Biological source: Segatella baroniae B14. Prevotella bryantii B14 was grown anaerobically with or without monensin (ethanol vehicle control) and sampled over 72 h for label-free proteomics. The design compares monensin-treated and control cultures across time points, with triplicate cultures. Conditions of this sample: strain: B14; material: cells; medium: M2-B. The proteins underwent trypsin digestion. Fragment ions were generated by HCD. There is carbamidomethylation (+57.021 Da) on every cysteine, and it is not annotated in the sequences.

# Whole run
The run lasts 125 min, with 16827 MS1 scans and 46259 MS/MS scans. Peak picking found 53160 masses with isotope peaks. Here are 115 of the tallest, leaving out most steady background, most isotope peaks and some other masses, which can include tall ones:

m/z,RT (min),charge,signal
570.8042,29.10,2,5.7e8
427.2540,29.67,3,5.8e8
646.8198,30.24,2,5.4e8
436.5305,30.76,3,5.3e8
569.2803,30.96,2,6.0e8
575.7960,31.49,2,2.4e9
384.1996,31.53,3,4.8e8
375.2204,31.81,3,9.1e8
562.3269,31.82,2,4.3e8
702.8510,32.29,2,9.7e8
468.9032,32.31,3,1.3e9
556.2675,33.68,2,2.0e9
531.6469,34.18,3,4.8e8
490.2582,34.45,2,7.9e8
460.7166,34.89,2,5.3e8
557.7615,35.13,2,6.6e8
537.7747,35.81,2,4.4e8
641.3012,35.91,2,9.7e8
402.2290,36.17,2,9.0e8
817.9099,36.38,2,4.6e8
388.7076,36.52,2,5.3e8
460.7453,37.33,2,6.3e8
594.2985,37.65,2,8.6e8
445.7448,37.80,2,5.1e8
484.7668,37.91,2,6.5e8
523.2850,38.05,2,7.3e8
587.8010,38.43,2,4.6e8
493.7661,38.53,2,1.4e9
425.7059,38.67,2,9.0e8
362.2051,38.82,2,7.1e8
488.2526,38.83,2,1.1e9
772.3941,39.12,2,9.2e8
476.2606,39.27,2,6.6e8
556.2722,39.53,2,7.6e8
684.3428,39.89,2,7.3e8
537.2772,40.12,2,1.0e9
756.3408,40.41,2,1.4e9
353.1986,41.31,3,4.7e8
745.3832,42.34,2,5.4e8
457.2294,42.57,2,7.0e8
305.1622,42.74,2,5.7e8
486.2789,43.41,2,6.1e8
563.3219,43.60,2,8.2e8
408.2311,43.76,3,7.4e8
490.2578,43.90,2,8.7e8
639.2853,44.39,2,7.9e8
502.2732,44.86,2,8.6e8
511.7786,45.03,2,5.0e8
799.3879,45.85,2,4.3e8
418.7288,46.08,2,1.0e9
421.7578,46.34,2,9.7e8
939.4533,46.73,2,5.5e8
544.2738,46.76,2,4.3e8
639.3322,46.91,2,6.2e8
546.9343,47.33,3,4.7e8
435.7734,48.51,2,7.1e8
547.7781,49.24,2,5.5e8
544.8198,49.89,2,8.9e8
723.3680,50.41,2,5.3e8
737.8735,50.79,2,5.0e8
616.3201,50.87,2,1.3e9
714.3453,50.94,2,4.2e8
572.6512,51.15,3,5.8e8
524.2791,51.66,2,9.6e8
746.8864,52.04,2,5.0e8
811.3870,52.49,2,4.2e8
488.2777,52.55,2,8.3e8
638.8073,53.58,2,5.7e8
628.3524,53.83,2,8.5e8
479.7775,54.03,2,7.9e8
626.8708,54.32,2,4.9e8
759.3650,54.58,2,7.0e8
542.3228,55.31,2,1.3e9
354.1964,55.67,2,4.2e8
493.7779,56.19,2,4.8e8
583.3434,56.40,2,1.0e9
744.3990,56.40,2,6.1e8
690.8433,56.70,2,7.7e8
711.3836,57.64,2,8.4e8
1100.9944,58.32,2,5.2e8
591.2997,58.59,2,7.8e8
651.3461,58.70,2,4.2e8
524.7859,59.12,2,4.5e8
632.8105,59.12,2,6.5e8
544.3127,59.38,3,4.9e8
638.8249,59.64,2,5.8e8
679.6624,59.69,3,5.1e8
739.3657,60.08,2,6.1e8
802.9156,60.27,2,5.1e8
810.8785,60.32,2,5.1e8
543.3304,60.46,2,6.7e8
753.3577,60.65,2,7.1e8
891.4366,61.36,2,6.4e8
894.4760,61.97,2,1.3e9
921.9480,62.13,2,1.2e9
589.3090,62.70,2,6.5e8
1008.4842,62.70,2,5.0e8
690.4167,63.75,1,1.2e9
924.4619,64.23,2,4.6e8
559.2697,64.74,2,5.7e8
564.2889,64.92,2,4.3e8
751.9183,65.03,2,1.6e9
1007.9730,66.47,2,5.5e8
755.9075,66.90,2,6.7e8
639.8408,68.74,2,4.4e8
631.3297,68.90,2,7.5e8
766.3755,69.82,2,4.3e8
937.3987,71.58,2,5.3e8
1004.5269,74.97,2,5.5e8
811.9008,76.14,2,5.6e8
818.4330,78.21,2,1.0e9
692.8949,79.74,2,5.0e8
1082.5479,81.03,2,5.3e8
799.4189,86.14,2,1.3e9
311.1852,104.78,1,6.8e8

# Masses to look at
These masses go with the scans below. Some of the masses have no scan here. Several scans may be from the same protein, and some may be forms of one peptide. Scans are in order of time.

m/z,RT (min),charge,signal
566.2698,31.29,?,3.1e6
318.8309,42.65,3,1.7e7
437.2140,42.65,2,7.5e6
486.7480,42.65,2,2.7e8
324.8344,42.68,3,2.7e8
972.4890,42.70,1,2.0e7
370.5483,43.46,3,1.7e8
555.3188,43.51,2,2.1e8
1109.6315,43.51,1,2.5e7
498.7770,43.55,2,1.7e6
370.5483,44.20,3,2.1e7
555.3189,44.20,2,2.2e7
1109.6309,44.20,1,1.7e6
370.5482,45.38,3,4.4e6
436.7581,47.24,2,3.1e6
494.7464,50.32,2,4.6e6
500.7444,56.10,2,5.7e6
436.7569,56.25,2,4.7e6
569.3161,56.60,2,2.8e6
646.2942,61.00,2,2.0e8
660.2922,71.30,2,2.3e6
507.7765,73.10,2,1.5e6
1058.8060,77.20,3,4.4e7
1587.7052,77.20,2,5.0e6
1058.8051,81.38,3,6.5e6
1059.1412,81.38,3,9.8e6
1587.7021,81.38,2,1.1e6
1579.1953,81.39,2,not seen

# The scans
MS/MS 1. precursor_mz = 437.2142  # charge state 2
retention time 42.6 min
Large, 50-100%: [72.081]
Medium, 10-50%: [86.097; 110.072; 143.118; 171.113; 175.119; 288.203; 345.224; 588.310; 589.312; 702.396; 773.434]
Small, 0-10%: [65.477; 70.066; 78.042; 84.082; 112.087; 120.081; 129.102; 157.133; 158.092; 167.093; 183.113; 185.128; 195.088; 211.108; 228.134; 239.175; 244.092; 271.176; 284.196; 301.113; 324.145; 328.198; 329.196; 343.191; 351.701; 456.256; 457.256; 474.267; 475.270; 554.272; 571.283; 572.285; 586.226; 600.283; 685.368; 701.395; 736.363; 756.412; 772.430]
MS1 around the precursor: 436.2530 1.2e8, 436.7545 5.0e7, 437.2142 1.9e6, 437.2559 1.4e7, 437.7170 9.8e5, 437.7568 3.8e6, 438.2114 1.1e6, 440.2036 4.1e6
Possible peptides:
1) HGFEDLR (0.45)
2) none of these (0.55)
Interpreted peaks: imm L/I at 86.10; imm H at 110.07; y(2) at 288.20; y(1) at 175.12; imm F at 120.08; b(2) at 195.09; y(6) at 736.36; y(1)-NH3 at 158.09; b(5) at 586.23; y(2)-NH3 at 271.18; b(3)-H2O at 324.15; imm R-NH3 at 112.09; a(2) at 167.09

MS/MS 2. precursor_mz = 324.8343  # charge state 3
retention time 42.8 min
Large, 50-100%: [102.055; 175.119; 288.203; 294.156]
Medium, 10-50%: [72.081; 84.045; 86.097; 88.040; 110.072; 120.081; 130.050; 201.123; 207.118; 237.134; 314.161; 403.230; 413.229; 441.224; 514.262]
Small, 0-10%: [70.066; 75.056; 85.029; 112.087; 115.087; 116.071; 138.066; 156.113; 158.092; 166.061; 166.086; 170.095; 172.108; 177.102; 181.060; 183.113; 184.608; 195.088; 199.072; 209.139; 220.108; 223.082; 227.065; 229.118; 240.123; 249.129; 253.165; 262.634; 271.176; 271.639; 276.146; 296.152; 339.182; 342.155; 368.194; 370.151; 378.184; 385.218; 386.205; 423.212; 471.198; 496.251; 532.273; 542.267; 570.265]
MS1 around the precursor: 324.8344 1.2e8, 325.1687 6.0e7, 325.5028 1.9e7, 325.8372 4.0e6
Possible peptides:
1) VHGFEDLR (0.99)
Interpreted peaks: y(2) at 288.20; b(3) at 294.16; y(1) at 175.12; imm E at 102.06; imm E-H2O at 84.05; b(2) at 237.13; y(3) at 403.23; imm F at 120.08; imm V at 72.08; imm L/I at 86.10; a(4) at 413.23; b(4) at 441.22; y(4)-H2O at 514.26; imm H at 110.07; imm D at 88.04; internal DL-CO at 201.12; internal HG at 195.09; y(1)-NH3 at 158.09; y(2)-NH3 at 271.18; y(3)-H2O at 385.22; internal HGF at 342.16; a(2) at 209.14; b(5) at 570.27; y(3)-NH3 at 386.21; imm R-NH3 at 112.09; y(4) at 532.27; b(3)-H2O at 276.15; internal DL at 229.12; internal HGFE at 471.20; b(4)-H2O at 423.21

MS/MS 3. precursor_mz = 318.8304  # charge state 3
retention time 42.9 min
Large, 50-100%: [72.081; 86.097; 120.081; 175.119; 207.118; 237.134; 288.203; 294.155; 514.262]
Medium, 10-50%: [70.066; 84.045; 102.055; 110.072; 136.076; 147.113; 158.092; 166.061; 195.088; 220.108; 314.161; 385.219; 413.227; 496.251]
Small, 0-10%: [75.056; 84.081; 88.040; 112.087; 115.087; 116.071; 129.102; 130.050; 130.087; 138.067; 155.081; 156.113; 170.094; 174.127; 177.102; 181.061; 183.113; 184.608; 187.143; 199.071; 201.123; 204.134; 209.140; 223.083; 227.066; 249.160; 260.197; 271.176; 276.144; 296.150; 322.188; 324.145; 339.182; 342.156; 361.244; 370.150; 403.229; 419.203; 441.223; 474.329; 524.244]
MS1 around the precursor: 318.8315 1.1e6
Compared with scan 2, the neutral mass is about 18.01 Da lighter. Recurring here: that scan's b(2), b(3), b(4), y(1) and y(2). Moved by the same mass: that scan's y(3) to 385.22, y(4) to 514.26.
Possible peptides:
1) VHGFED[Dehydrated]LR (0.55)
2) VHGFE[Dehydrated]DLR (0.35)
Localization is not certain.
Interpreted peaks for the first candidate: y(2) at 288.20; y(1) at 175.12; imm F at 120.08; imm L/I at 86.10; b(3) at 294.16; imm V at 72.08; b(2) at 237.13; y(4) at 514.26; imm E-H2O at 84.05; imm H at 110.07; y(4)-H2O at 496.25; internal HG at 195.09; y(3) at 385.22; a(4) at 413.23; y(1)-NH3 at 158.09; imm E at 102.06; y(2)-NH3 at 271.18; b(4) at 441.22; a(2) at 209.14; imm R-NH3 at 112.09; internal ED[Dehydrated] at 227.07; b(3)-H2O at 276.14; internal HGF at 342.16; internal ED[Dehydrated]-CO at 199.07; y(7)-H2O 2+ at 419.20

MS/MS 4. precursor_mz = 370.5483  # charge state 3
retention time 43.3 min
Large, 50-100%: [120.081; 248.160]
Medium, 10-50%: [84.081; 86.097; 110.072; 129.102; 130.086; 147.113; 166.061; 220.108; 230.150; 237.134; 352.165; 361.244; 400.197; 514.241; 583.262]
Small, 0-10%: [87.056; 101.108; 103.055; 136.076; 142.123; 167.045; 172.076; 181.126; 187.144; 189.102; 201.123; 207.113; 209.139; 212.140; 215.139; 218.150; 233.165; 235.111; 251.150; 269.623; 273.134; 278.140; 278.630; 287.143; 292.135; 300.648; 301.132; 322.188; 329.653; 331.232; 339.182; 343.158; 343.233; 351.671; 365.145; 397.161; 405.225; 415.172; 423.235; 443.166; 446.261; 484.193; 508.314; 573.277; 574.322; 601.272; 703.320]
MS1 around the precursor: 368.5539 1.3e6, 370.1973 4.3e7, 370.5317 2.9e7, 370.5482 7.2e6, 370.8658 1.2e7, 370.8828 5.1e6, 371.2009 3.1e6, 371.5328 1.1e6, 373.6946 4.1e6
Possible peptides:
1) LHATLGADIAK (0.99)
Interpreted peaks: imm L/I at 86.10; y(1) at 147.11; y(1)-H2O at 129.10; imm K-NH3 at 84.08; y(1)-NH3 at 130.09; imm H at 110.07; y(2) at 218.15; b(2) at 251.15; y(4) at 446.26; b(4) at 423.24; y(6) at 574.32; b(3) at 322.19; y(3) at 331.23; b(4)-H2O at 405.23; imm K at 101.11; y(2)-NH3 at 201.12
Apparently also in the isolation window: VHYNSFITK, charge 3, m/z 370.20; its peaks: b(2) at 237.13; y(2) at 248.16; y(3) at 361.24; b(3) at 400.20; y(4) at 508.31; b(4) at 514.24; b(5) at 601.27

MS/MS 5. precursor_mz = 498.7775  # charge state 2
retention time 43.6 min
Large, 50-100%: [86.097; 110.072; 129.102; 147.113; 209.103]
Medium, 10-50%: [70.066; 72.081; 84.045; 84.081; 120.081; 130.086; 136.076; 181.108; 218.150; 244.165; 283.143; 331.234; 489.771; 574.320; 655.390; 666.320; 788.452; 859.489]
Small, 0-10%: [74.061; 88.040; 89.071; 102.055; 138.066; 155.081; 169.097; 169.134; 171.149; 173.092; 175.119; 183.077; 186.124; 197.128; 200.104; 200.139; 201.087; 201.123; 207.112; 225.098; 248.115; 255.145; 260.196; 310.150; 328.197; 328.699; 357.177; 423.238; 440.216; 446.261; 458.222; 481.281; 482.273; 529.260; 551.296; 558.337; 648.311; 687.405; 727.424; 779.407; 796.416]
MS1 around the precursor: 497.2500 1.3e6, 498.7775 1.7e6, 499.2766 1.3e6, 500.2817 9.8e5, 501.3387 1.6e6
Compared with scan 4, the neutral mass is about 113.08 Da lighter. The peaks in common include that scan's y(1), y(2), y(3), y(4) and y(6). Moved by the same mass: that scan's b(3) to 209.10 (b(2) here), b(4) to 310.15 (b(3) here).
Possible peptides:
1) HATLGADIAK (0.99)
Interpreted peaks: imm H at 110.07; b(2) at 209.10; imm L/I at 86.10; y(1)-H2O at 129.10; y(1) at 147.11; imm K-NH3 at 84.08; b(7) at 666.32; a(2) at 181.11; y(2) at 218.15; y(1)-NH3 at 130.09; y(8) at 788.45; y(3) at 331.23; y(9) at 859.49; precursor-H2O 2+ at 489.77; y(6) at 574.32; y(2)-H2O at 200.14; b(7)-H2O at 648.31; b(3) at 310.15; imm D at 88.04; y(7) at 687.41; internal LGAD at 357.18; b(8) at 779.41; internal AT at 173.09; internal AT-H2O at 155.08; y(4) at 446.26; y(2)-NH3 at 201.12; imm T at 74.06; b(4) at 423.24; b(6) at 551.30

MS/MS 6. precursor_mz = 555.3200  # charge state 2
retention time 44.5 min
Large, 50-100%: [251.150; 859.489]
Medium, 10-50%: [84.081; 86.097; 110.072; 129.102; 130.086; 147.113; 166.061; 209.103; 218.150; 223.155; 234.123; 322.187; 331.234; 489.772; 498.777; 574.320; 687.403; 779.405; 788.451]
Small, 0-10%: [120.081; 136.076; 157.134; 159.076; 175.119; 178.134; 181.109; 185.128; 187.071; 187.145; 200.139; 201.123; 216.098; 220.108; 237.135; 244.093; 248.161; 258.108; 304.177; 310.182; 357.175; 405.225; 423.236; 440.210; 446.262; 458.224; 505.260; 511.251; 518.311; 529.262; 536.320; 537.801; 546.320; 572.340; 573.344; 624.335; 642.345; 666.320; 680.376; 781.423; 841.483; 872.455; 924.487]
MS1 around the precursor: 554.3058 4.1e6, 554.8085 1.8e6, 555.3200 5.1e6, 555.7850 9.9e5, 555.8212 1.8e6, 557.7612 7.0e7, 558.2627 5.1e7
Same neutral mass as scan 4, at another charge. Recurring here: that scan's b(2), b(3), b(4), y(1), y(2), y(3), y(4) and y(6).
Possible peptides:
1) LHATLGADIAK (0.99)
Interpreted peaks: b(2) at 251.15; y(9) at 859.49; imm L/I at 86.10; y(10) 2+ at 498.78; imm H at 110.07; a(2) at 223.16; y(1) at 147.11; b(3) at 322.19; y(1)-H2O at 129.10; y(8) at 788.45; y(2) at 218.15; imm K-NH3 at 84.08; y(6) at 574.32; y(1)-NH3 at 130.09; internal HA at 209.10; y(3) at 331.23; b(8) at 779.41; y(10)-H2O 2+ at 489.77; y(7) at 687.40; y(2)-H2O at 200.14; internal IA-CO at 157.13; internal LGAD at 357.18; internal AD at 187.07; internal IA at 185.13; y(9)-H2O at 841.48; internal AD-CO at 159.08; b(4) at 423.24; y(4) at 446.26; internal HA-CO at 181.11; y(2)-NH3 at 201.12; b(4)-H2O at 405.23; b(3)-H2O at 304.18; b(5)-H2O at 518.31; b(5) at 536.32; internal GAD at 244.09; precursor-H2O 2+ at 546.32

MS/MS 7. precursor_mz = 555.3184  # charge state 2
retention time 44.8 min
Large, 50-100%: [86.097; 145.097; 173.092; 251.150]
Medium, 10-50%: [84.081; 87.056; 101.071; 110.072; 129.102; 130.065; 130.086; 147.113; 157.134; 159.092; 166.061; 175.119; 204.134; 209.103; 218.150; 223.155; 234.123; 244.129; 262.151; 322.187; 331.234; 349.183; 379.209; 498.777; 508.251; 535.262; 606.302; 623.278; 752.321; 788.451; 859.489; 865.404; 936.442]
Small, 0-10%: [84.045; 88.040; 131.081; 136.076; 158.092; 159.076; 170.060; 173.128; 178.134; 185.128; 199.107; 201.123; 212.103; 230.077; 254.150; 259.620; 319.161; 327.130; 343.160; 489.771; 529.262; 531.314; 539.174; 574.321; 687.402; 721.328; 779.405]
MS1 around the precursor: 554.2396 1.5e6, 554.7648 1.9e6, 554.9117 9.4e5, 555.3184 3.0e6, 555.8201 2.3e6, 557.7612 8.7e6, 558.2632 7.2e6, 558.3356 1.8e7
The same neutral mass as scan 4, in a different charge state, but 2 min later. Shared peaks include that scan's b(2), b(3), y(1), y(2), y(3) and y(6).
Possible peptides:
1) LHATLGADIAK (0.99)
Interpreted peaks: imm L/I at 86.10; b(2) at 251.15; imm H at 110.07; y(9) at 859.49; y(1) at 147.11; y(10) 2+ at 498.78; y(1)-H2O at 129.10; b(3) at 322.19; a(2) at 223.16; imm K-NH3 at 84.08; y(8) at 788.45; y(2) at 218.15; y(1)-NH3 at 130.09; y(3) at 331.23; y(6) at 574.32; y(10)-H2O 2+ at 489.77; b(8) at 779.41; y(2)-NH3 at 201.12; y(7) at 687.40; imm D at 88.04
Apparently also in the isolation window: ASINDPNDNDAWSSR, charge 3, m/z 554.57; its peaks: b(2) at 159.08; y(1) at 175.12; y(2) at 262.15; y(3) at 349.18; y(4) at 535.26; y(5) at 606.30; y(6) at 721.33

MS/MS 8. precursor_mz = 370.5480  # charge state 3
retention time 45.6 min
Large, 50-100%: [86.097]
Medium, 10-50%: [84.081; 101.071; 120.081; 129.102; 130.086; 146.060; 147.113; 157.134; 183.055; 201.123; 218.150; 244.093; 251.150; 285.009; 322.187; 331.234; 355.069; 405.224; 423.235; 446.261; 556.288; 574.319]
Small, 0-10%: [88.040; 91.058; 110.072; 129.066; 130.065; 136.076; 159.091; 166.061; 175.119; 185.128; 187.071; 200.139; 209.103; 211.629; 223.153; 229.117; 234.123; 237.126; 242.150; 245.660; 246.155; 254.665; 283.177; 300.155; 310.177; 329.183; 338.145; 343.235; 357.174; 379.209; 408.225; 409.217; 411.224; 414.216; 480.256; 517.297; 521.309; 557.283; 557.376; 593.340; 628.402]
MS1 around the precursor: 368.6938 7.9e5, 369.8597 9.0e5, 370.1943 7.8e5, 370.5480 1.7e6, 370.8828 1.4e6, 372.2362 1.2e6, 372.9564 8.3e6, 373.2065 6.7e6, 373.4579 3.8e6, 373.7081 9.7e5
Same neutral mass as scan 7, in a different charge state. Recurring here: scan 7's b(2), b(3), y(1), y(2), y(3) and y(6).
Possible peptides:
1) LHATLGADIAK (0.99)
Interpreted peaks: imm L/I at 86.10; y(2) at 218.15; y(1) at 147.11; y(6) at 574.32; y(4) at 446.26; b(2) at 251.15; y(1)-H2O at 129.10; b(4) at 423.24; imm K-NH3 at 84.08; internal IA-CO at 157.13; b(3) at 322.19; y(1)-NH3 at 130.09; y(2)-NH3 at 201.12; b(4)-H2O at 405.22; y(3) at 331.23; internal GA-CO at 101.07; internal GAD at 244.09; imm H at 110.07; internal GA at 129.07; y(5) at 517.30; b(6) at 593.34; internal IA at 185.13; a(2) at 223.15; internal DI at 229.12; internal ADI at 300.16; internal HA at 209.10; internal LGAD at 357.17; y(2)-H2O at 200.14; internal LGA at 242.15; internal AD at 187.07; imm D at 88.04

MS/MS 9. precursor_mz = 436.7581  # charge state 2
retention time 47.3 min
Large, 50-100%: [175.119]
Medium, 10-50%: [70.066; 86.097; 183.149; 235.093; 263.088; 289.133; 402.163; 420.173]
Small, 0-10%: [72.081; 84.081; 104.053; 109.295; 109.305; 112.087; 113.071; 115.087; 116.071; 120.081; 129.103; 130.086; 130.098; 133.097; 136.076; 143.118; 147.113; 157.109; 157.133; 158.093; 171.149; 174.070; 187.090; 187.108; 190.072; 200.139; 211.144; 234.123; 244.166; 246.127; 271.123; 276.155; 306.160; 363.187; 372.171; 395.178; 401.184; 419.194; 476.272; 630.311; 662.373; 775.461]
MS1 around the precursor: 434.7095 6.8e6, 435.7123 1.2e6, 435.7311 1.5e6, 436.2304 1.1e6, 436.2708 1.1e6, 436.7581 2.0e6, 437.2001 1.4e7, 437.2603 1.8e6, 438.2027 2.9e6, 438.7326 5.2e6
Possible peptides:
1) PLSVLSEK (0.90)
Interpreted peaks: imm P at 70.07; a(2) at 183.15; imm L/I at 86.10; imm V at 72.08; y(6) at 662.37; y(1) at 147.11; y(1)-H2O at 129.10; b(2) at 211.14; y(3) at 363.19; imm K-NH3 at 84.08; y(1)-NH3 at 130.09; y(7) at 775.46; y(4) at 476.27; y(2) at 276.16

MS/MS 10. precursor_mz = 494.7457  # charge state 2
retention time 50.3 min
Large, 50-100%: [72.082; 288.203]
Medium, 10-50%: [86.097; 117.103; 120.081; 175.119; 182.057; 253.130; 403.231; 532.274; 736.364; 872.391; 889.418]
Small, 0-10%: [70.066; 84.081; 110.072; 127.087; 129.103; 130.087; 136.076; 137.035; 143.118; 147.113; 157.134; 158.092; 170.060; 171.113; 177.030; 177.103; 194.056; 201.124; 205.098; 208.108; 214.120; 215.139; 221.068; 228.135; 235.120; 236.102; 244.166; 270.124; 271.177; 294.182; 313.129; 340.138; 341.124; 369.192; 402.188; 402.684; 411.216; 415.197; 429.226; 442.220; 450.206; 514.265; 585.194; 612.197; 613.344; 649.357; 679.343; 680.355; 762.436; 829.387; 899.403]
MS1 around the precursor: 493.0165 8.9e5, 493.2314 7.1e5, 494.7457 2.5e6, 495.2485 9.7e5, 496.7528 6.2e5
Against scan 2, the neutral mass is about 16.00 Da heavier. Shared peaks include scan 2's y(1), y(2), y(3) and y(4). Shifted by that mass: scan 2's b(2) to 253.13.
Possible peptides:
1) VH[Oxidation]GFEDLR (0.90)
Interpreted peaks: imm V at 72.08; y(2) at 288.20; y(6) at 736.36; imm L/I at 86.10; y(7)-NH3 at 872.39; y(4) at 532.27; y(3) at 403.23; y(1) at 175.12; b(2) at 253.13; y(7) at 889.42; imm F at 120.08; internal GF-CO at 177.10; b(2)-H2O at 235.12; y(5) at 679.34; y(4)-H2O at 514.27; internal GF at 205.10; imm H at 110.07; y(2)-NH3 at 271.18; y(1)-NH3 at 158.09

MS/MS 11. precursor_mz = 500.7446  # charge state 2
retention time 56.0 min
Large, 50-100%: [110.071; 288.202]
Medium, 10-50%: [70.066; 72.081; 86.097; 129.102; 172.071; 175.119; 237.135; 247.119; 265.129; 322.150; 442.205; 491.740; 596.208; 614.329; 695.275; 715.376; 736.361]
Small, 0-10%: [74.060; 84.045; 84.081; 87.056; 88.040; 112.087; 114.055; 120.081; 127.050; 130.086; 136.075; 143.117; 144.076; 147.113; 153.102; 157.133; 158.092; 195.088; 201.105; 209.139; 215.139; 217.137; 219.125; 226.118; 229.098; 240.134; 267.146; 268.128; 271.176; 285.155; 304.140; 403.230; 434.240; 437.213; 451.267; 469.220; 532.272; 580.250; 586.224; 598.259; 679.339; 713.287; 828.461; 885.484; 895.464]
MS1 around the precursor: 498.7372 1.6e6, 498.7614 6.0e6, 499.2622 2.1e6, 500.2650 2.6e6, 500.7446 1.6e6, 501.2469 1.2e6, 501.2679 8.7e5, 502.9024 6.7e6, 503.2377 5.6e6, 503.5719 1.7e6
Against scan 2, the neutral mass is about 27.99 Da heavier. Shared peaks include scan 2's y(1), y(2), y(3) and y(4). Shifted by that mass: that scan's b(2) to 265.13, b(3) to 322.15, b(4) to 469.22, b(5) to 598.26.
Possible peptides:
1) [Formyl]-VHGFEDLR (0.90)
Interpreted peaks: y(2) at 288.20; imm H at 110.07; imm L/I at 86.10; y(6) at 736.36; b(2) at 265.13; y(1) at 175.12; a(2) at 237.14; precursor-H2O 2+ at 491.74; b(2)-H2O at 247.12; b(3) at 322.15; b(6)-H2O at 695.28; imm V at 72.08; imm D at 88.04; y(2)-NH3 at 271.18; y(5) at 679.34; y(7) 2+ at 437.21; b(6) at 713.29; imm F at 120.08; y(1)-NH3 at 158.09; b(3)-H2O at 304.14; b(4) at 469.22; y(4) at 532.27; internal HG at 195.09; y(3) at 403.23; b(5) at 598.26; imm R-NH3 at 112.09; b(5)-H2O at 580.25; imm E-H2O at 84.05

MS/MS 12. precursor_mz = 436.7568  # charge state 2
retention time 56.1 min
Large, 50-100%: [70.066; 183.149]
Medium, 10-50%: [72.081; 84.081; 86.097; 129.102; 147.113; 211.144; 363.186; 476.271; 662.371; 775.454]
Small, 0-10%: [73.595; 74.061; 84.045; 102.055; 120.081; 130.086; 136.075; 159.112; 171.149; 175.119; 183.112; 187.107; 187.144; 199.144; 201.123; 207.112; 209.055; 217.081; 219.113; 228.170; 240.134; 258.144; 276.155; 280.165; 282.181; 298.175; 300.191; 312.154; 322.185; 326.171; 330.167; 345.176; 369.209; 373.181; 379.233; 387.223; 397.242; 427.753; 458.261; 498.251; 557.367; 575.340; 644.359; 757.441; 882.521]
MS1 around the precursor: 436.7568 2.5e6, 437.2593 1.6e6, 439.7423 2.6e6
The same precursor as scan 9, but 9 min later. Shared peaks include that scan's b(2), y(1), y(2), y(3), y(4), y(6) and y(7).
Possible peptides:
1) PLSVLSEK (0.99)
Interpreted peaks: imm P at 70.07; a(2) at 183.15; y(6) at 662.37; y(1)-H2O at 129.10; imm V at 72.08; y(3) at 363.19; b(2) at 211.14; y(1) at 147.11; imm L/I at 86.10; y(7) at 775.45; y(4) at 476.27; imm K-NH3 at 84.08; y(1)-NH3 at 130.09; internal LSV at 300.19; b(3) at 298.18; internal SV at 187.11; y(2) at 276.16; y(2)-H2O at 258.14; y(5) at 575.34; internal LS at 201.12; precursor-H2O 2+ at 427.75; b(3)-H2O at 280.17; internal LSV-H2O at 282.18; b(4)-H2O at 379.23; imm E at 102.06; imm E-H2O at 84.05; internal LSE-H2O at 312.15; y(6)-H2O at 644.36; y(3)-H2O at 345.18; b(4) at 397.24; internal SVLS at 387.22; internal SV-CO at 159.11; y(4)-H2O at 458.26; y(7)-H2O at 757.44; internal LS-H2O at 183.11; internal SE at 217.08; internal LSE at 330.17

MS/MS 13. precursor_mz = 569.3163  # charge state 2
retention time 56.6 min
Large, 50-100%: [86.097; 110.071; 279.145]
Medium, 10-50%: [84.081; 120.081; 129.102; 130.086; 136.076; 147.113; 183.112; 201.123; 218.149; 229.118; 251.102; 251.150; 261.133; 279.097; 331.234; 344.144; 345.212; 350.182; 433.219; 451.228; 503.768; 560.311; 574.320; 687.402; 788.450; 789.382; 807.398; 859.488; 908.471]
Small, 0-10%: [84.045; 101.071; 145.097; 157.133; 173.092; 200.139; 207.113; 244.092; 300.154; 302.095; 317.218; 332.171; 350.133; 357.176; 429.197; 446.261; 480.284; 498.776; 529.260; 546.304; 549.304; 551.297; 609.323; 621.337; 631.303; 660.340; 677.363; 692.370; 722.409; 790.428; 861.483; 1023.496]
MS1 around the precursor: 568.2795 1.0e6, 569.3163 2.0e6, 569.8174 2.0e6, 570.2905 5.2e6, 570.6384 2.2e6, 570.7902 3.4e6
Compared with scan 6, this peptide measures about 27.99 Da heavier. Recurring here: that scan's y(2), y(3), y(4), y(6), y(7), y(8), y(9) and y(10) 2+. Moved by the same mass: that scan's b(2) to 279.15, b(3) to 350.18, b(4) to 451.23, b(8) to 807.40.
Possible peptides:
1) [Formyl]-LHATLGADIAK (0.90)
Interpreted peaks: imm L/I at 86.10; b(2) at 279.15; imm H at 110.07; y(1) at 147.11; y(2) at 218.15; y(1)-H2O at 129.10; a(2) at 251.15; imm K-NH3 at 84.08; b(3) at 350.18; b(8) at 807.40; y(2)-NH3 at 201.12; y(9) at 859.49; y(1)-NH3 at 130.09; precursor-H2O 2+ at 560.31; y(8) at 788.45; b(4)-H2O at 433.22; internal DI at 229.12; y(3) at 331.23; b(4) at 451.23; y(6) at 574.32; b(2)-H2O at 261.13; b(8)-H2O at 789.38; y(7) at 687.40; b(5)-H2O at 546.30; internal AT-CO at 145.10; y(2)-H2O at 200.14; b(7) at 692.37; b(6) at 621.34; internal AT at 173.09; internal LGAD at 357.18; b(3)-H2O at 332.17; y(4) at 446.26; y(10) 2+ at 498.78; internal ADI at 300.15; internal GAD at 244.09

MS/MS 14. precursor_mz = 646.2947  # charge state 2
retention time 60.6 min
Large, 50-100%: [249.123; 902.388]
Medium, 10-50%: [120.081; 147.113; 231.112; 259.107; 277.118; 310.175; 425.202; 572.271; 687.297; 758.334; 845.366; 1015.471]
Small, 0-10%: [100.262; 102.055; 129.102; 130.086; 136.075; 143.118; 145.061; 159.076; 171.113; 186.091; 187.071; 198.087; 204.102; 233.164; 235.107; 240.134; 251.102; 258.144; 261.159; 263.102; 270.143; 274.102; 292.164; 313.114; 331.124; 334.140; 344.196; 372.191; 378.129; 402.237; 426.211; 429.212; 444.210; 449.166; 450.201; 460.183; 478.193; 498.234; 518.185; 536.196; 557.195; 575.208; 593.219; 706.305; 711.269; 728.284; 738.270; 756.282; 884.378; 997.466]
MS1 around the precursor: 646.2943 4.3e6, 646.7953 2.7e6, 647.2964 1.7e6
Possible peptides:
1) EFIGSADFDYK (0.99)
Interpreted peaks: a(2) at 249.12; y(8) at 902.39; y(2) at 310.18; b(2) at 277.12; imm F at 120.08; y(9) at 1015.47; y(4) at 572.27; y(7) at 845.37; b(2)-H2O at 259.11; y(3) at 425.20; y(6) at 758.33; y(5) at 687.30; y(1) at 147.11; y(8)-H2O at 884.38; y(1)-H2O at 129.10; b(3)-H2O at 372.19; internal DFD at 378.13; internal GSAD at 331.12; internal FI-CO at 233.16; internal ADFD at 449.17; imm Y at 136.08; internal IG at 171.11; internal DF at 263.10; y(1)-NH3 at 130.09; internal GS at 145.06; internal SAD at 274.10; a(1) at 102.06; y(2)-H2O at 292.16; b(4)-H2O at 429.21; internal IGS-H2O at 240.13; internal DF-CO at 235.11; internal IG-CO at 143.12; internal IGS at 258.14; internal SA at 159.08; y(9)-H2O at 997.47; internal ADF at 334.14; internal FI at 261.16; internal AD at 187.07

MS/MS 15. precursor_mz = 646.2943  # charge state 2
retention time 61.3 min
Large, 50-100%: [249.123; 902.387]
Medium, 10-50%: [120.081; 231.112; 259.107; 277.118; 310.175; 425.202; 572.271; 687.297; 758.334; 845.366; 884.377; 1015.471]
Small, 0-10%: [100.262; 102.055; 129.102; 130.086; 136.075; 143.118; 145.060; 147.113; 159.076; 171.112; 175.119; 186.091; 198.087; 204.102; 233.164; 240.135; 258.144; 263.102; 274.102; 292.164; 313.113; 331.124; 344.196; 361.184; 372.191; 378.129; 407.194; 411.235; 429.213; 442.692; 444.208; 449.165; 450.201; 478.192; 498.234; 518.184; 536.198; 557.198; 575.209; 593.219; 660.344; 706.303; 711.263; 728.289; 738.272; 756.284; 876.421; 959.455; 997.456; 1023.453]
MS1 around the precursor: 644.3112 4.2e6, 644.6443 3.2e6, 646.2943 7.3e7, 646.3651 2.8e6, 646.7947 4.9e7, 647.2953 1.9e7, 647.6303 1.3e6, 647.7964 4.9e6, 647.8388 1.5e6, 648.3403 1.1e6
The same precursor as scan 14. Shared peaks include scan 14's y(2), y(3), y(4), y(5), y(6), y(7), y(8) and y(9).
Possible peptides:
1) EFIGSADFDYK (0.99)
Interpreted peaks: y(8) at 902.39; a(2) at 249.12; b(2) at 277.12; y(2) at 310.18; y(9) at 1015.47; imm F at 120.08; y(7) at 845.37; y(4) at 572.27; y(6) at 758.33; b(2)-H2O at 259.11; y(5) at 687.30; y(3) at 425.20; y(8)-H2O at 884.38; b(3)-H2O at 372.19; y(1) at 147.11; internal ADFD at 449.17; y(1)-H2O at 129.10; internal DFD at 378.13; internal GSAD at 331.12; internal IG at 171.11; imm Y at 136.08; internal DF at 263.10; internal IG-CO at 143.12; y(2)-H2O at 292.16; b(4)-H2O at 429.21; internal SAD at 274.10; a(1) at 102.06; internal GS at 145.06; y(1)-NH3 at 130.09; y(9)-H2O at 997.46; internal IGS-H2O at 240.14; y(3)-H2O at 407.19; internal IGS at 258.14; y(8)-H2O 2+ at 442.69; internal SA at 159.08

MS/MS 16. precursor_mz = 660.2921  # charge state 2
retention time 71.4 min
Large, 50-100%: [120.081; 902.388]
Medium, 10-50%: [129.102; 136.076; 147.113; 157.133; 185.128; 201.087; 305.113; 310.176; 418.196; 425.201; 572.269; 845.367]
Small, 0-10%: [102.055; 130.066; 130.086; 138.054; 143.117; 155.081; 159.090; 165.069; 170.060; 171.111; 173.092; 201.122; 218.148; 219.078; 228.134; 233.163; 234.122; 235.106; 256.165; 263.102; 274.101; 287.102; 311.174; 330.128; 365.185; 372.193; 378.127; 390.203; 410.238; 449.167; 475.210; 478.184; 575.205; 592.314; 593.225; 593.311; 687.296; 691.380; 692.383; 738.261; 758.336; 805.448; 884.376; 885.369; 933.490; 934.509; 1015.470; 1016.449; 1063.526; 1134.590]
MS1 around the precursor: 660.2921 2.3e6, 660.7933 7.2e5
Against scan 14, this peptide measures about 27.99 Da heavier. Shared peaks include that scan's y(2), y(3), y(4), y(5), y(6), y(7), y(8) and y(9). Moved by the same mass: that scan's b(2) to 305.11.
Possible peptides:
1) [Formyl]-EFIGSADFDYK (0.85)
2) none of these (0.15)
Interpreted peaks: imm F at 120.08; y(8) at 902.39; b(2) at 305.11; y(2) at 310.18; imm Y at 136.08; y(4) at 572.27; y(1) at 147.11; y(1)-H2O at 129.10; y(7) at 845.37; y(3) at 425.20; b(3) at 418.20; y(6) at 758.34; y(5) at 687.30; y(1)-NH3 at 130.09; y(8)-H2O at 884.38; y(9) at 1015.47; internal DFD at 378.13; a(3) at 390.20; b(2)-H2O at 287.10; internal ADFD at 449.17; internal DF at 263.10; internal IG at 171.11; internal IG-CO at 143.12; internal DF-CO at 235.11; imm E at 102.06; y(8)-NH3 at 885.37; internal SAD at 274.10

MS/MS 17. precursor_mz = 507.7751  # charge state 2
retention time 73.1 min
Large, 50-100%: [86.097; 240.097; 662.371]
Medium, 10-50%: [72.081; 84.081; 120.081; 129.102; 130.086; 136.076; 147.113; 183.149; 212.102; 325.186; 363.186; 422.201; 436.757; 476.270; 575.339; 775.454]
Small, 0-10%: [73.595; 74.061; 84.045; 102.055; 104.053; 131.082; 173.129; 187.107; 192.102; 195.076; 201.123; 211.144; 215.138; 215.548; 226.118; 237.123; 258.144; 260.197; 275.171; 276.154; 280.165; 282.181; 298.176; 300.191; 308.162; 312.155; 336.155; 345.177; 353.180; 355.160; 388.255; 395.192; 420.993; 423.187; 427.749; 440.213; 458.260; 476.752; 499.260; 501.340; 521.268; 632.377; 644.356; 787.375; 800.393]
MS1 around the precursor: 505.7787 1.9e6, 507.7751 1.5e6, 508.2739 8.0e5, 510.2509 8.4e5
Against scan 9, this peptide measures about 142.03 Da heavier. The peaks in common include scan 9's y(1), y(2), y(3), y(4), y(6) and y(7). Moved by the same mass: scan 9's b(2) to 353.18 (b(3) here).
Possible peptides:
1) [Formyl]-NPLSVLSEK (0.90)
Interpreted peaks: y(6) at 662.37; b(2) at 240.10; imm L/I at 86.10; y(3) at 363.19; y(4) at 476.27; a(2) at 212.10; y(1) at 147.11; y(7) at 775.45; y(8) 2+ at 436.76; y(1)-H2O at 129.10; y(5) at 575.34; internal PL-CO at 183.15; imm K-NH3 at 84.08; b(4)-H2O at 422.20; imm V at 72.08; y(1)-NH3 at 130.09; a(3) at 325.19; y(2)-H2O at 258.14; internal LS at 201.12; b(3) at 353.18; y(8)-H2O 2+ at 427.75; b(4)-NH3 at 423.19; y(2) at 276.15; internal LSV at 300.19; internal SV at 187.11; internal PL at 211.14; y(6)-H2O at 644.36; imm E-H2O at 84.05; imm E at 102.06; y(4)-H2O at 458.26; precursor-NH3 2+ at 499.26; b(3)-NH3 at 336.16; b(4) at 440.21; internal PLS-H2O at 280.17; internal LS-CO at 173.13; y(3)-H2O at 345.18; internal LSV-H2O at 282.18; b(5)-H2O at 521.27; internal PLS at 298.18

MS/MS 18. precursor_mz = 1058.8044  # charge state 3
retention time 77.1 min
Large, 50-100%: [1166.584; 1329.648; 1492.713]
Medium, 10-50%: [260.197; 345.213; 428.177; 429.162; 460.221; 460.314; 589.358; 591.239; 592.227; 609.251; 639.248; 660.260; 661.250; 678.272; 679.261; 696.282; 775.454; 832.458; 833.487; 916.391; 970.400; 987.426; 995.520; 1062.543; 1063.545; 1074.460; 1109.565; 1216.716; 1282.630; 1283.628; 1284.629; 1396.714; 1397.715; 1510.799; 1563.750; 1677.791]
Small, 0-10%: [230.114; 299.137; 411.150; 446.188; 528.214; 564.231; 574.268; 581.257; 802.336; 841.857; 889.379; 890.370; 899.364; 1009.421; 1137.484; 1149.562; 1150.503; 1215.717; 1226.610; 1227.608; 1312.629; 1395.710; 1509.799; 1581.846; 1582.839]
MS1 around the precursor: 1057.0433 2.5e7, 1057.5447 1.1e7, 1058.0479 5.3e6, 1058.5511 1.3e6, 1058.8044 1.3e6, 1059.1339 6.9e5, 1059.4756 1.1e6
Possible peptides:
1) QTTDYSPSFQNNNNAYYGNYGWESILK (0.99)
Interpreted peaks: y(10) at 1166.58; y(11) at 1329.65; y(12) at 1492.71; y(7) at 832.46; b(6)-H2O at 678.27; b(4)-NH3 at 429.16; y(13) at 1563.75; y(4) at 460.31; y(8) at 995.52; b(6)-NH3 at 679.26; y(5) at 589.36; y(9) at 1109.57; b(6) at 696.28; b(5) at 609.25; b(4)-H2O at 428.18; y(2) at 260.20; b(5)-H2O at 591.24; b(5)-NH3 at 592.23; y(14) at 1677.79; internal PSFQ at 460.22; b(4) at 446.19; y(10)-NH3 at 1149.56; y(11)-NH3 at 1312.63; b(10)-H2O at 1137.48; b(9)-H2O at 1009.42; b(2) at 230.11; a(5) at 581.26

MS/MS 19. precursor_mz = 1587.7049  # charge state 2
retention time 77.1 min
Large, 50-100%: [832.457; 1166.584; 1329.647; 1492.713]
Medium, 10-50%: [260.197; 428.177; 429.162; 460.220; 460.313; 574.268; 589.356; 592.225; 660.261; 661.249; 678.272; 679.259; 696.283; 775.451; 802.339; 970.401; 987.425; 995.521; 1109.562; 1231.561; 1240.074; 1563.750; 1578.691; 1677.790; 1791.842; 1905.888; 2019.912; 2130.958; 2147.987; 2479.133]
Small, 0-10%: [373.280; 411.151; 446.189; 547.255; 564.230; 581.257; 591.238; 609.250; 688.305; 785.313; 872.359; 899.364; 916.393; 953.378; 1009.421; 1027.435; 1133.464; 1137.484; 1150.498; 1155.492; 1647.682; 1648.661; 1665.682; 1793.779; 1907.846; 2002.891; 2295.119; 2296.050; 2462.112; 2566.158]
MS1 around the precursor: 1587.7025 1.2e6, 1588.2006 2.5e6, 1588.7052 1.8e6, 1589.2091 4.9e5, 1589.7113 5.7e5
Same neutral mass as scan 18, in a different charge state and at about the same time. Recurring here: that scan's y(7), y(8), y(9), y(10), y(11), y(12), y(13) and y(14).
Possible peptides:
1) QTTDYSPSFQNNNNAYYGNYGWESILK (0.99)
Interpreted peaks: y(10) at 1166.58; y(11) at 1329.65; y(12) at 1492.71; y(7) at 832.46; y(4) at 460.31; y(8) at 995.52; y(13) at 1563.75; y(5) at 589.36; y(17) at 2019.91; b(6)-NH3 at 679.26; b(4)-NH3 at 429.16; y(14) at 1677.79; y(21) at 2479.13; y(9) at 1109.56; b(6)-H2O at 678.27; y(16) at 1905.89; y(21) 2+ at 1240.07; y(15) at 1791.84; b(4)-H2O at 428.18; internal PSFQ at 460.22; y(2) at 260.20; y(21)-NH3 2+ at 1231.56; b(5)-NH3 at 592.23; y(18) at 2147.99; y(18)-NH3 at 2130.96; b(6) at 696.28; precursor-H2O 2+ at 1578.69; b(15)-NH3 at 1665.68; b(5)-H2O at 591.24; y(21)-NH3 at 2462.11; b(4) at 446.19; internal PSFQNN at 688.31; y(17)-NH3 at 2002.89; b(5) at 609.25; b(9)-H2O at 1009.42; y(3) at 373.28; b(10)-H2O at 1137.48; y(22) at 2566.16; b(10) at 1155.49; b(9) at 1027.44; a(5) at 581.26

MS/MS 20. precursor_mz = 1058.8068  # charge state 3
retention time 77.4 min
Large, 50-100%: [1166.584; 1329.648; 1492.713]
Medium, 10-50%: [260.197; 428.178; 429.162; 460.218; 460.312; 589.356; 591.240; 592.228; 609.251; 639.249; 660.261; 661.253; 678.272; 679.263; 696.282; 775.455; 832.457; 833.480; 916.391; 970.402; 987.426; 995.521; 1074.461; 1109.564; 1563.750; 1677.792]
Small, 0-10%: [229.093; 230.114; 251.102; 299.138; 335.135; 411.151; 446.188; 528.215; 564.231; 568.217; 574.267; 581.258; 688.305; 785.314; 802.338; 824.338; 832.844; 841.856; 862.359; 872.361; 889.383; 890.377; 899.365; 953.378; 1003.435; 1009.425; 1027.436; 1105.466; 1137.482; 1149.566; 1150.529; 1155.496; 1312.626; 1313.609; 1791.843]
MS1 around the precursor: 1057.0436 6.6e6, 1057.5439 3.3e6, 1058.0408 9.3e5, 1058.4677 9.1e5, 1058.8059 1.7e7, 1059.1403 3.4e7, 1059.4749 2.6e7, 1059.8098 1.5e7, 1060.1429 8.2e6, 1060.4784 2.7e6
The same neutral mass as scan 19, in a different charge state and at about the same time. The peaks in common include that scan's y(8), y(9), y(10), y(11), y(12), y(13), y(14) and y(15).
Possible peptides:
1) QTTDYSPSFQNNNNAYYGNYGWESILK (0.99)
Interpreted peaks: y(10) at 1166.58; y(11) at 1329.65; y(12) at 1492.71; y(7) at 832.46; b(6)-H2O at 678.27; b(4)-NH3 at 429.16; y(4) at 460.31; b(6)-NH3 at 679.26; y(8) at 995.52; y(13) at 1563.75; y(5) at 589.36; y(9) at 1109.56; b(6) at 696.28; b(4)-H2O at 428.18; b(5) at 609.25; b(5)-H2O at 591.24; y(2) at 260.20; b(5)-NH3 at 592.23; internal PSFQ at 460.22; y(14) at 1677.79; b(4) at 446.19; b(9)-H2O at 1009.43; b(2) at 230.11; y(10)-NH3 at 1149.57; b(8)-H2O at 862.36; y(11)-NH3 at 1312.63; b(9) at 1027.44; b(10)-H2O at 1137.48; internal YS at 251.10; internal PSFQNN at 688.31; a(5) at 581.26; b(10) at 1155.50; internal YGN at 335.14; y(15) at 1791.84; internal NN at 229.09

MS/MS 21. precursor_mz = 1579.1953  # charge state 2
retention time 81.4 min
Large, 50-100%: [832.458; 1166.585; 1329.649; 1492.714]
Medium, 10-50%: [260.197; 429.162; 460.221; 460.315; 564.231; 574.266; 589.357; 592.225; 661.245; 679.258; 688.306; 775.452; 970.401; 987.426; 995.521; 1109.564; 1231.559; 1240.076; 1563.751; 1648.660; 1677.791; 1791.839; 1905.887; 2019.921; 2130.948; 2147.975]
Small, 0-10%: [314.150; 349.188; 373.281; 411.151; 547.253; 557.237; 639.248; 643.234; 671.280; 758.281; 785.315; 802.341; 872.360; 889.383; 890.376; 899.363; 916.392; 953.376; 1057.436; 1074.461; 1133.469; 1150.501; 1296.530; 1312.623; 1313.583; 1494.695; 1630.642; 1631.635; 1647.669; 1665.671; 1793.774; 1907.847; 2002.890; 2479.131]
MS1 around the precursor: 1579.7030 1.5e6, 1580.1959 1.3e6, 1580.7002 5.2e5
Against scan 18, this peptide measures about 17.02 Da lighter. Shared peaks include that scan's y(7), y(8), y(9), y(10), y(11), y(12), y(13) and y(14). Shifted by that mass: scan 18's b(4) to 429.16, b(5) to 592.23, b(6) to 679.26.
Possible peptides:
1) [Gln->pyro-Glu]-QTTDYSPSFQNNNNAYYGNYGWESILK (0.99)
Interpreted peaks: y(10) at 1166.59; y(11) at 1329.65; y(12) at 1492.71; y(7) at 832.46; b(4) at 429.16; b(6) at 679.26; y(4) at 460.32; y(13) at 1563.75; y(8) at 995.52; y(5) at 589.36; y(17) at 2019.92; internal PSFQ at 460.22; y(14) at 1677.79; b(6)-H2O at 661.25; b(5) at 592.23; y(15) at 1791.84; y(21) 2+ at 1240.08; y(16) at 1905.89; y(9) at 1109.56; y(2) at 260.20; y(21)-NH3 2+ at 1231.56; internal PSFQN at 574.27; y(18)-NH3 at 2130.95; b(15)-NH3 at 1648.66; a(5) at 564.23; y(18) at 2147.98; internal PSFQNN at 688.31; b(4)-H2O at 411.15; b(15) at 1665.67; y(17)-NH3 at 2002.89; y(3) at 373.28; y(21) at 2479.13; b(15)-H2O at 1647.67; y(11)-NH3 at 1312.62

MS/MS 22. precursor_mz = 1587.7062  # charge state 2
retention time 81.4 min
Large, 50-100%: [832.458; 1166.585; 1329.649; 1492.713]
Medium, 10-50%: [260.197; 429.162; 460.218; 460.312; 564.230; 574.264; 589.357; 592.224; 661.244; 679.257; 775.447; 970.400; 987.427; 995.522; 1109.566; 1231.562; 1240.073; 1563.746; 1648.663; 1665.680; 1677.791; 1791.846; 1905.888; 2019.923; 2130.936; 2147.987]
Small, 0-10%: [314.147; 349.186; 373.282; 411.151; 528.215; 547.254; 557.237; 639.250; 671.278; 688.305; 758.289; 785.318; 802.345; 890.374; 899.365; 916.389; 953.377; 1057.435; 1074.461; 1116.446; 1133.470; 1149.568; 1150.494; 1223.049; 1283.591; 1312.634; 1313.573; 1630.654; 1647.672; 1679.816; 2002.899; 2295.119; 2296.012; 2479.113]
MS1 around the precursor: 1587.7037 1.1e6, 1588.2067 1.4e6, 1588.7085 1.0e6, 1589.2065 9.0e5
The same neutral mass as scan 20, at another charge, but 4 min later. Recurring here: that scan's y(8), y(9), y(10), y(11), y(12), y(13), y(14) and y(15).
Possible peptides:
1) QTTDYSPSFQNNNNAYYGNYGWESILK (0.99)
Interpreted peaks: y(10) at 1166.59; y(11) at 1329.65; y(12) at 1492.71; y(7) at 832.46; b(4)-NH3 at 429.16; y(4) at 460.31; b(6)-NH3 at 679.26; y(8) at 995.52; y(13) at 1563.75; y(5) at 589.36; y(21) 2+ at 1240.07; y(17) at 2019.92; y(14) at 1677.79; internal PSFQ at 460.22; b(5)-NH3 at 592.22; y(16) at 1905.89; y(21)-NH3 2+ at 1231.56; y(9) at 1109.57; y(15) at 1791.85; y(2) at 260.20; y(18)-NH3 at 2130.94; y(18) at 2147.99; internal PSFQN at 574.26; b(15)-NH3 at 1665.68; internal PSFQNN at 688.31; y(17)-NH3 at 2002.90; y(21) at 2479.11; y(3) at 373.28; y(22) 2+ at 1283.59; y(11)-NH3 at 1312.63; y(10)-NH3 at 1149.57

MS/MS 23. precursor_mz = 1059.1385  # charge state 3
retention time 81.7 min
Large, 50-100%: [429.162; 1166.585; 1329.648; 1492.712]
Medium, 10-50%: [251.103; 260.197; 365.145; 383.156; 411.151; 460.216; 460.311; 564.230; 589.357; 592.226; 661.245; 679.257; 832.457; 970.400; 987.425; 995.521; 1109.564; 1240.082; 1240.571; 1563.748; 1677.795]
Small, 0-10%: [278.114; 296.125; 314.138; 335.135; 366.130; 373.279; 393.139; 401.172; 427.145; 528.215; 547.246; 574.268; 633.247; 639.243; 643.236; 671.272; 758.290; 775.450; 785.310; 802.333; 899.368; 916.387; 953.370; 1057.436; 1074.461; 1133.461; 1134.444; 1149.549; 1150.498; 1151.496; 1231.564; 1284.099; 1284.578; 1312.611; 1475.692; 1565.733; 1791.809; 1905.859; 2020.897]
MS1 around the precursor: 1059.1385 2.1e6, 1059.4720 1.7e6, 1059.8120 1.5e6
Possible peptides:
1) QTTDYSPSFQNNNNAYYGNYGWESILK as its M+1 isotope (0.30)
2) QTTDYSPSFQN[Deamidated]NNNAYYGNYGWESILK (0.20)
3) Q[Deamidated]TTDYSPSFQNNNNAYYGNYGWESILK (0.15)
4) QTTDYSPSFQNN[Deamidated]NNAYYGNYGWESILK (0.10)
5) none of these (0.25)
Interpreted peaks for the first candidate: b(4)-NH3 at 429.16; y(10) at 1166.59; y(11) at 1329.65; y(12) at 1492.71; y(7) at 832.46; b(6)-NH3 at 679.26; b(5)-NH3 at 592.23; y(8) at 995.52; y(4) at 460.31; y(13) at 1563.75; y(5) at 589.36; y(9) at 1109.56; internal PSFQ at 460.22; y(2) at 260.20; internal YS at 251.10; y(14) at 1677.80; y(10)-NH3 at 1149.55; internal NY at 278.11; y(21)-NH3 2+ at 1231.56; internal DYS at 366.13; y(11)-NH3 at 1312.61; b(3)-NH3 at 314.14; internal YGN at 335.14; y(12)-NH3 at 1475.69; y(3) at 373.28

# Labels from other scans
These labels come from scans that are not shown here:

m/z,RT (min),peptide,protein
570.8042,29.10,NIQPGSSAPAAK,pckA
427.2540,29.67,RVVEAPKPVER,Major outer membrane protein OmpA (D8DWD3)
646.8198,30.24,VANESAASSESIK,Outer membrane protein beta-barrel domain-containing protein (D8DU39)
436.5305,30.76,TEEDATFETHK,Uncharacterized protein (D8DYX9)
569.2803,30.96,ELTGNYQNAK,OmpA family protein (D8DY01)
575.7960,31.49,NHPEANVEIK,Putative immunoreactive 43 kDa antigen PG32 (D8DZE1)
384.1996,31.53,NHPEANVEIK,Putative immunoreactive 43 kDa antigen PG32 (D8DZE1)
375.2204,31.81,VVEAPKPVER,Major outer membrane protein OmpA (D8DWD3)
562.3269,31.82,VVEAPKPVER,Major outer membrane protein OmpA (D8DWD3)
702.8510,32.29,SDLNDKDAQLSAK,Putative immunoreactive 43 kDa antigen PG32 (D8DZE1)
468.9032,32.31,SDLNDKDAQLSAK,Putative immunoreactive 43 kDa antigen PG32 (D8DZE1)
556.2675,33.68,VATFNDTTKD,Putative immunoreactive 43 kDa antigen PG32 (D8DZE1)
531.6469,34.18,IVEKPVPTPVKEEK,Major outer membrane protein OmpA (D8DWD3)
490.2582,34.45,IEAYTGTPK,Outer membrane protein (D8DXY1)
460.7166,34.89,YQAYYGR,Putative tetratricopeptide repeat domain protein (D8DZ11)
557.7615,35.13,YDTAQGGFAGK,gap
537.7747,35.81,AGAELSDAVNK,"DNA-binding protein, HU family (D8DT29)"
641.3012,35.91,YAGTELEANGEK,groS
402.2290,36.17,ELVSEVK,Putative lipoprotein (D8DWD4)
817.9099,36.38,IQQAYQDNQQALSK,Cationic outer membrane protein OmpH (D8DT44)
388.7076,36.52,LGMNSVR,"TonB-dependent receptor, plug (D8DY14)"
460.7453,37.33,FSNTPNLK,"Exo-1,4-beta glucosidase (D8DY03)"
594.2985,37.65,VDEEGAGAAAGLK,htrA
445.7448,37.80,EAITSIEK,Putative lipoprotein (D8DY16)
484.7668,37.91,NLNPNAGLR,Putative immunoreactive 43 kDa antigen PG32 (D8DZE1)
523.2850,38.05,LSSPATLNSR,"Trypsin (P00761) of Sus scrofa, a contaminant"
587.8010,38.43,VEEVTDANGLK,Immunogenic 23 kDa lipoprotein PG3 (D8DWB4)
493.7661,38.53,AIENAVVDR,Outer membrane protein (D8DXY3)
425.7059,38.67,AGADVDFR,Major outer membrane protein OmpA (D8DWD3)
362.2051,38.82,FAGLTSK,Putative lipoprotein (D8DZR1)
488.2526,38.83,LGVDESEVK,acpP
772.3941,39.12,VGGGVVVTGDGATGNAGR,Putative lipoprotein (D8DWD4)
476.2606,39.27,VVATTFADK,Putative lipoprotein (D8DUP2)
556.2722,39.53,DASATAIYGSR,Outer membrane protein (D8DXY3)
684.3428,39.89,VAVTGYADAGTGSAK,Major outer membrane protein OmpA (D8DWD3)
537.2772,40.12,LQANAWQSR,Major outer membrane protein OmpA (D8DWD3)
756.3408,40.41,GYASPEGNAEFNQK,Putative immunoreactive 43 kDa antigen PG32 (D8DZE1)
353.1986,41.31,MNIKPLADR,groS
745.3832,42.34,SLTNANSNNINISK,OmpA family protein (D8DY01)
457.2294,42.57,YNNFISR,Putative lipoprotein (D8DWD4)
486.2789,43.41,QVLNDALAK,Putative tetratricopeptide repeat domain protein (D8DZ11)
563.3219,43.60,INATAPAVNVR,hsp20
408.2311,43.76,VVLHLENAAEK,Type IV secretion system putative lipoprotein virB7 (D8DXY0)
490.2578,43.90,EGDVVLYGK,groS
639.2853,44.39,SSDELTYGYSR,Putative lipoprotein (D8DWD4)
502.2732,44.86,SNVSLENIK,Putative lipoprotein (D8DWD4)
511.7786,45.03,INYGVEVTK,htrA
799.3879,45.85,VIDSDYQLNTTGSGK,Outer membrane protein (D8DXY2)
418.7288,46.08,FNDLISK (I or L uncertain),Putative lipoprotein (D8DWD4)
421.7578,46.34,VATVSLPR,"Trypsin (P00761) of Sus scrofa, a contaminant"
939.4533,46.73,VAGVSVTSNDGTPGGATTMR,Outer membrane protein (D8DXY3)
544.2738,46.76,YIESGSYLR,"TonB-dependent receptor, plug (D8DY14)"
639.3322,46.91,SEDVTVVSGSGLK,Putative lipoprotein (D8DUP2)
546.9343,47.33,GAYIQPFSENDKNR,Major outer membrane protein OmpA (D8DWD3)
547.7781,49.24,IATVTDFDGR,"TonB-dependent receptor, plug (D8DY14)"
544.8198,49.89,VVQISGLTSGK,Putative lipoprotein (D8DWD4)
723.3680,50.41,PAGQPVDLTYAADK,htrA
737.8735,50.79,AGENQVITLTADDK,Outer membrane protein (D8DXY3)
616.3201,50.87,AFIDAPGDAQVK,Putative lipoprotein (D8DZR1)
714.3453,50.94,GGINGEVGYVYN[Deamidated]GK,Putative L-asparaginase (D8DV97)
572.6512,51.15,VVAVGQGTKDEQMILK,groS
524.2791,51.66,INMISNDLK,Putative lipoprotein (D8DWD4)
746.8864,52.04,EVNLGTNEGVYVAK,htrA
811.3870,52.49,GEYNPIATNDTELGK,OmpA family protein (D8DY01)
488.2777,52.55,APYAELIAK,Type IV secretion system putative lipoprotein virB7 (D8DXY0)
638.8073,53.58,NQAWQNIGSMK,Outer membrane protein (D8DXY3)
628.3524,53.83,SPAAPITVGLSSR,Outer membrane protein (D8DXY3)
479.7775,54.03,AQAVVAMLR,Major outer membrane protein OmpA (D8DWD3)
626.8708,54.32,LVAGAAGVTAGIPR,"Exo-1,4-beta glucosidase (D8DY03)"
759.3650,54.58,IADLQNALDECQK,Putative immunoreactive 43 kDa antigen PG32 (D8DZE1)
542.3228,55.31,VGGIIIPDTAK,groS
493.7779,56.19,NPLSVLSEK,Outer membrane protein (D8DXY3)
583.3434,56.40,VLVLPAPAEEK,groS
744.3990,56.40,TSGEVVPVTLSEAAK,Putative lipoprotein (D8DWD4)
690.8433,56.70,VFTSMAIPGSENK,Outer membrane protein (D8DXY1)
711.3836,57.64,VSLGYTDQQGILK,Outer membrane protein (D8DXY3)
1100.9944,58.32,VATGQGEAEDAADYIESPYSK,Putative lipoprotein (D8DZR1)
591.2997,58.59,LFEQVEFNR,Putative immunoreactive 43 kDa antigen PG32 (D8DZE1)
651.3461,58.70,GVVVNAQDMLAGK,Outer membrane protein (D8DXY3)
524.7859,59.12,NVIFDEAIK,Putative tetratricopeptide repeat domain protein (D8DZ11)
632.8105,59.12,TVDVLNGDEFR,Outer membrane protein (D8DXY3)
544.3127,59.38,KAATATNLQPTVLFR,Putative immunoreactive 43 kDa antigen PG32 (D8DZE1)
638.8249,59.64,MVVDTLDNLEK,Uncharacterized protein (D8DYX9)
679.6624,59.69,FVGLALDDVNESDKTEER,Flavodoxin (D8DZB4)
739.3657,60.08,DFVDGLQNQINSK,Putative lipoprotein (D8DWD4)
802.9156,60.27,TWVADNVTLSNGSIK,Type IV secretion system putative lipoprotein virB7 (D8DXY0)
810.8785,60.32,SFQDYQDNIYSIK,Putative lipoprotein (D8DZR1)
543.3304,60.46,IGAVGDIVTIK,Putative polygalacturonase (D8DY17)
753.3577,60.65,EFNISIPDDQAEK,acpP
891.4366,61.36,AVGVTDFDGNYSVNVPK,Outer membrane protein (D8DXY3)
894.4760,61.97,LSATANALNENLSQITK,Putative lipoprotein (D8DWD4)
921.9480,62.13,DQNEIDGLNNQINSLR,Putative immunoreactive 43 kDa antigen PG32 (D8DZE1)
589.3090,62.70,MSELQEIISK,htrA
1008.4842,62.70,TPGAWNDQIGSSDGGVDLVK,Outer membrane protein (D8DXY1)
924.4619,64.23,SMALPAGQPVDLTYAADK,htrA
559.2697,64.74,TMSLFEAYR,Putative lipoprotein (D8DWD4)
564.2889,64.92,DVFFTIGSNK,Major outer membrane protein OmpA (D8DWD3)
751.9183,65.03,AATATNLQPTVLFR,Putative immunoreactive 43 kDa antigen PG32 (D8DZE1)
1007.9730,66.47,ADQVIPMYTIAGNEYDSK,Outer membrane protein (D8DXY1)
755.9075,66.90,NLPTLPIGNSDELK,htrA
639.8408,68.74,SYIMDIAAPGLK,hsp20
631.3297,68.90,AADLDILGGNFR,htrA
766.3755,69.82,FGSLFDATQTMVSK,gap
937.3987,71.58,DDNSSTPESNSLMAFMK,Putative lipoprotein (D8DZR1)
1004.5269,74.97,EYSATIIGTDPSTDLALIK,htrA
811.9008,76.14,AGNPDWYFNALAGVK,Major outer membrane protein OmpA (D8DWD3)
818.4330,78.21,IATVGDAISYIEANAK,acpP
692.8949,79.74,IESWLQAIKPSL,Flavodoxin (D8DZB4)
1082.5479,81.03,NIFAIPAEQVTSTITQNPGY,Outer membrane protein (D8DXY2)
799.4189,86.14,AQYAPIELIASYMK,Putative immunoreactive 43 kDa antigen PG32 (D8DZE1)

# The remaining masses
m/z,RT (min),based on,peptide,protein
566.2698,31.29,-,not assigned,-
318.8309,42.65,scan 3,VHGFED[Dehydrated]LR (site uncertain),Outer membrane protein (D8DXY3)
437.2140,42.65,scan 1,HGFEDLR (only a guess),"Outer membrane protein (D8DXY3), if the peptide is right"
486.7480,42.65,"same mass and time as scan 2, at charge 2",VHGFEDLR,Outer membrane protein (D8DXY3)
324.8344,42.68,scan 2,VHGFEDLR,Outer membrane protein (D8DXY3)
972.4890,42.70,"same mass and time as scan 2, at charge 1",VHGFEDLR,Outer membrane protein (D8DXY3)
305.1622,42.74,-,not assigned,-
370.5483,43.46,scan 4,LHATLGADIAK,Outer membrane protein (D8DXY3)
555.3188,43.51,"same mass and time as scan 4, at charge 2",LHATLGADIAK,Outer membrane protein (D8DXY3)
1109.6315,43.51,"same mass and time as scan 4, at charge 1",LHATLGADIAK,Outer membrane protein (D8DXY3)
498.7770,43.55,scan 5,HATLGADIAK,Outer membrane protein (D8DXY3)
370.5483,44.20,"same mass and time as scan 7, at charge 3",LHATLGADIAK,Outer membrane protein (D8DXY3)
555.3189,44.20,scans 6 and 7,LHATLGADIAK,Outer membrane protein (D8DXY3)
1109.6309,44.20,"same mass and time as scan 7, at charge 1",LHATLGADIAK,Outer membrane protein (D8DXY3)
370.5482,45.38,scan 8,LHATLGADIAK,Outer membrane protein (D8DXY3)
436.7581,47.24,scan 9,PLSVLSEK,Outer membrane protein (D8DXY3)
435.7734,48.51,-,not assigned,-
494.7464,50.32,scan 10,VH[Oxidation]GFEDLR,Outer membrane protein (D8DXY3)
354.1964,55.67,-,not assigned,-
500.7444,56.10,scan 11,[Formyl]-VHGFEDLR,Outer membrane protein (D8DXY3)
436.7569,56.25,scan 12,PLSVLSEK,Outer membrane protein (D8DXY3)
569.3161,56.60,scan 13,[Formyl]-LHATLGADIAK,Outer membrane protein (D8DXY3)
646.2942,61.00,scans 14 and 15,EFIGSADFDYK,Outer membrane protein (D8DXY3)
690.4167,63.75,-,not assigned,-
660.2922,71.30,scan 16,[Formyl]-EFIGSADFDYK,Outer membrane protein (D8DXY3)
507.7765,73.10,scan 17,[Formyl]-NPLSVLSEK,Outer membrane protein (D8DXY3)
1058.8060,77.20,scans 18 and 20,QTTDYSPSFQNNNNAYYGNYGWESILK,Outer membrane protein (D8DXY3)
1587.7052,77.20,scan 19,QTTDYSPSFQNNNNAYYGNYGWESILK,Outer membrane protein (D8DXY3)
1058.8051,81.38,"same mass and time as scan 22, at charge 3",QTTDYSPSFQNNNNAYYGNYGWESILK,Outer membrane protein (D8DXY3)
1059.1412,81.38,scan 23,QTTDYSPSFQNNNNAYYGNYGWESILK as its M+1 isotope (only a guess),"Outer membrane protein (D8DXY3), if the peptide is right"
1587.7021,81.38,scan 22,QTTDYSPSFQNNNNAYYGNYGWESILK,Outer membrane protein (D8DXY3)
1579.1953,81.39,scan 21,[Gln->pyro-Glu]-QTTDYSPSFQNNNNAYYGNYGWESILK,Outer membrane protein (D8DXY3)
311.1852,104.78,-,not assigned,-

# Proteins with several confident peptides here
- Scans 2, 3, 4, 5, 6, 7, 8, 9, 10, 11, 12, 13, 14, 15, 16, 17, 18, 19, 20, 21 and 22: 7 peptides of Outer membrane protein (PBR_0332, D8DXY3, Segatella baroniae). These scans cover residues 442-450, 458-487 and 490-516 of its 1030 residues. Scans 1 and 23 may belong here too.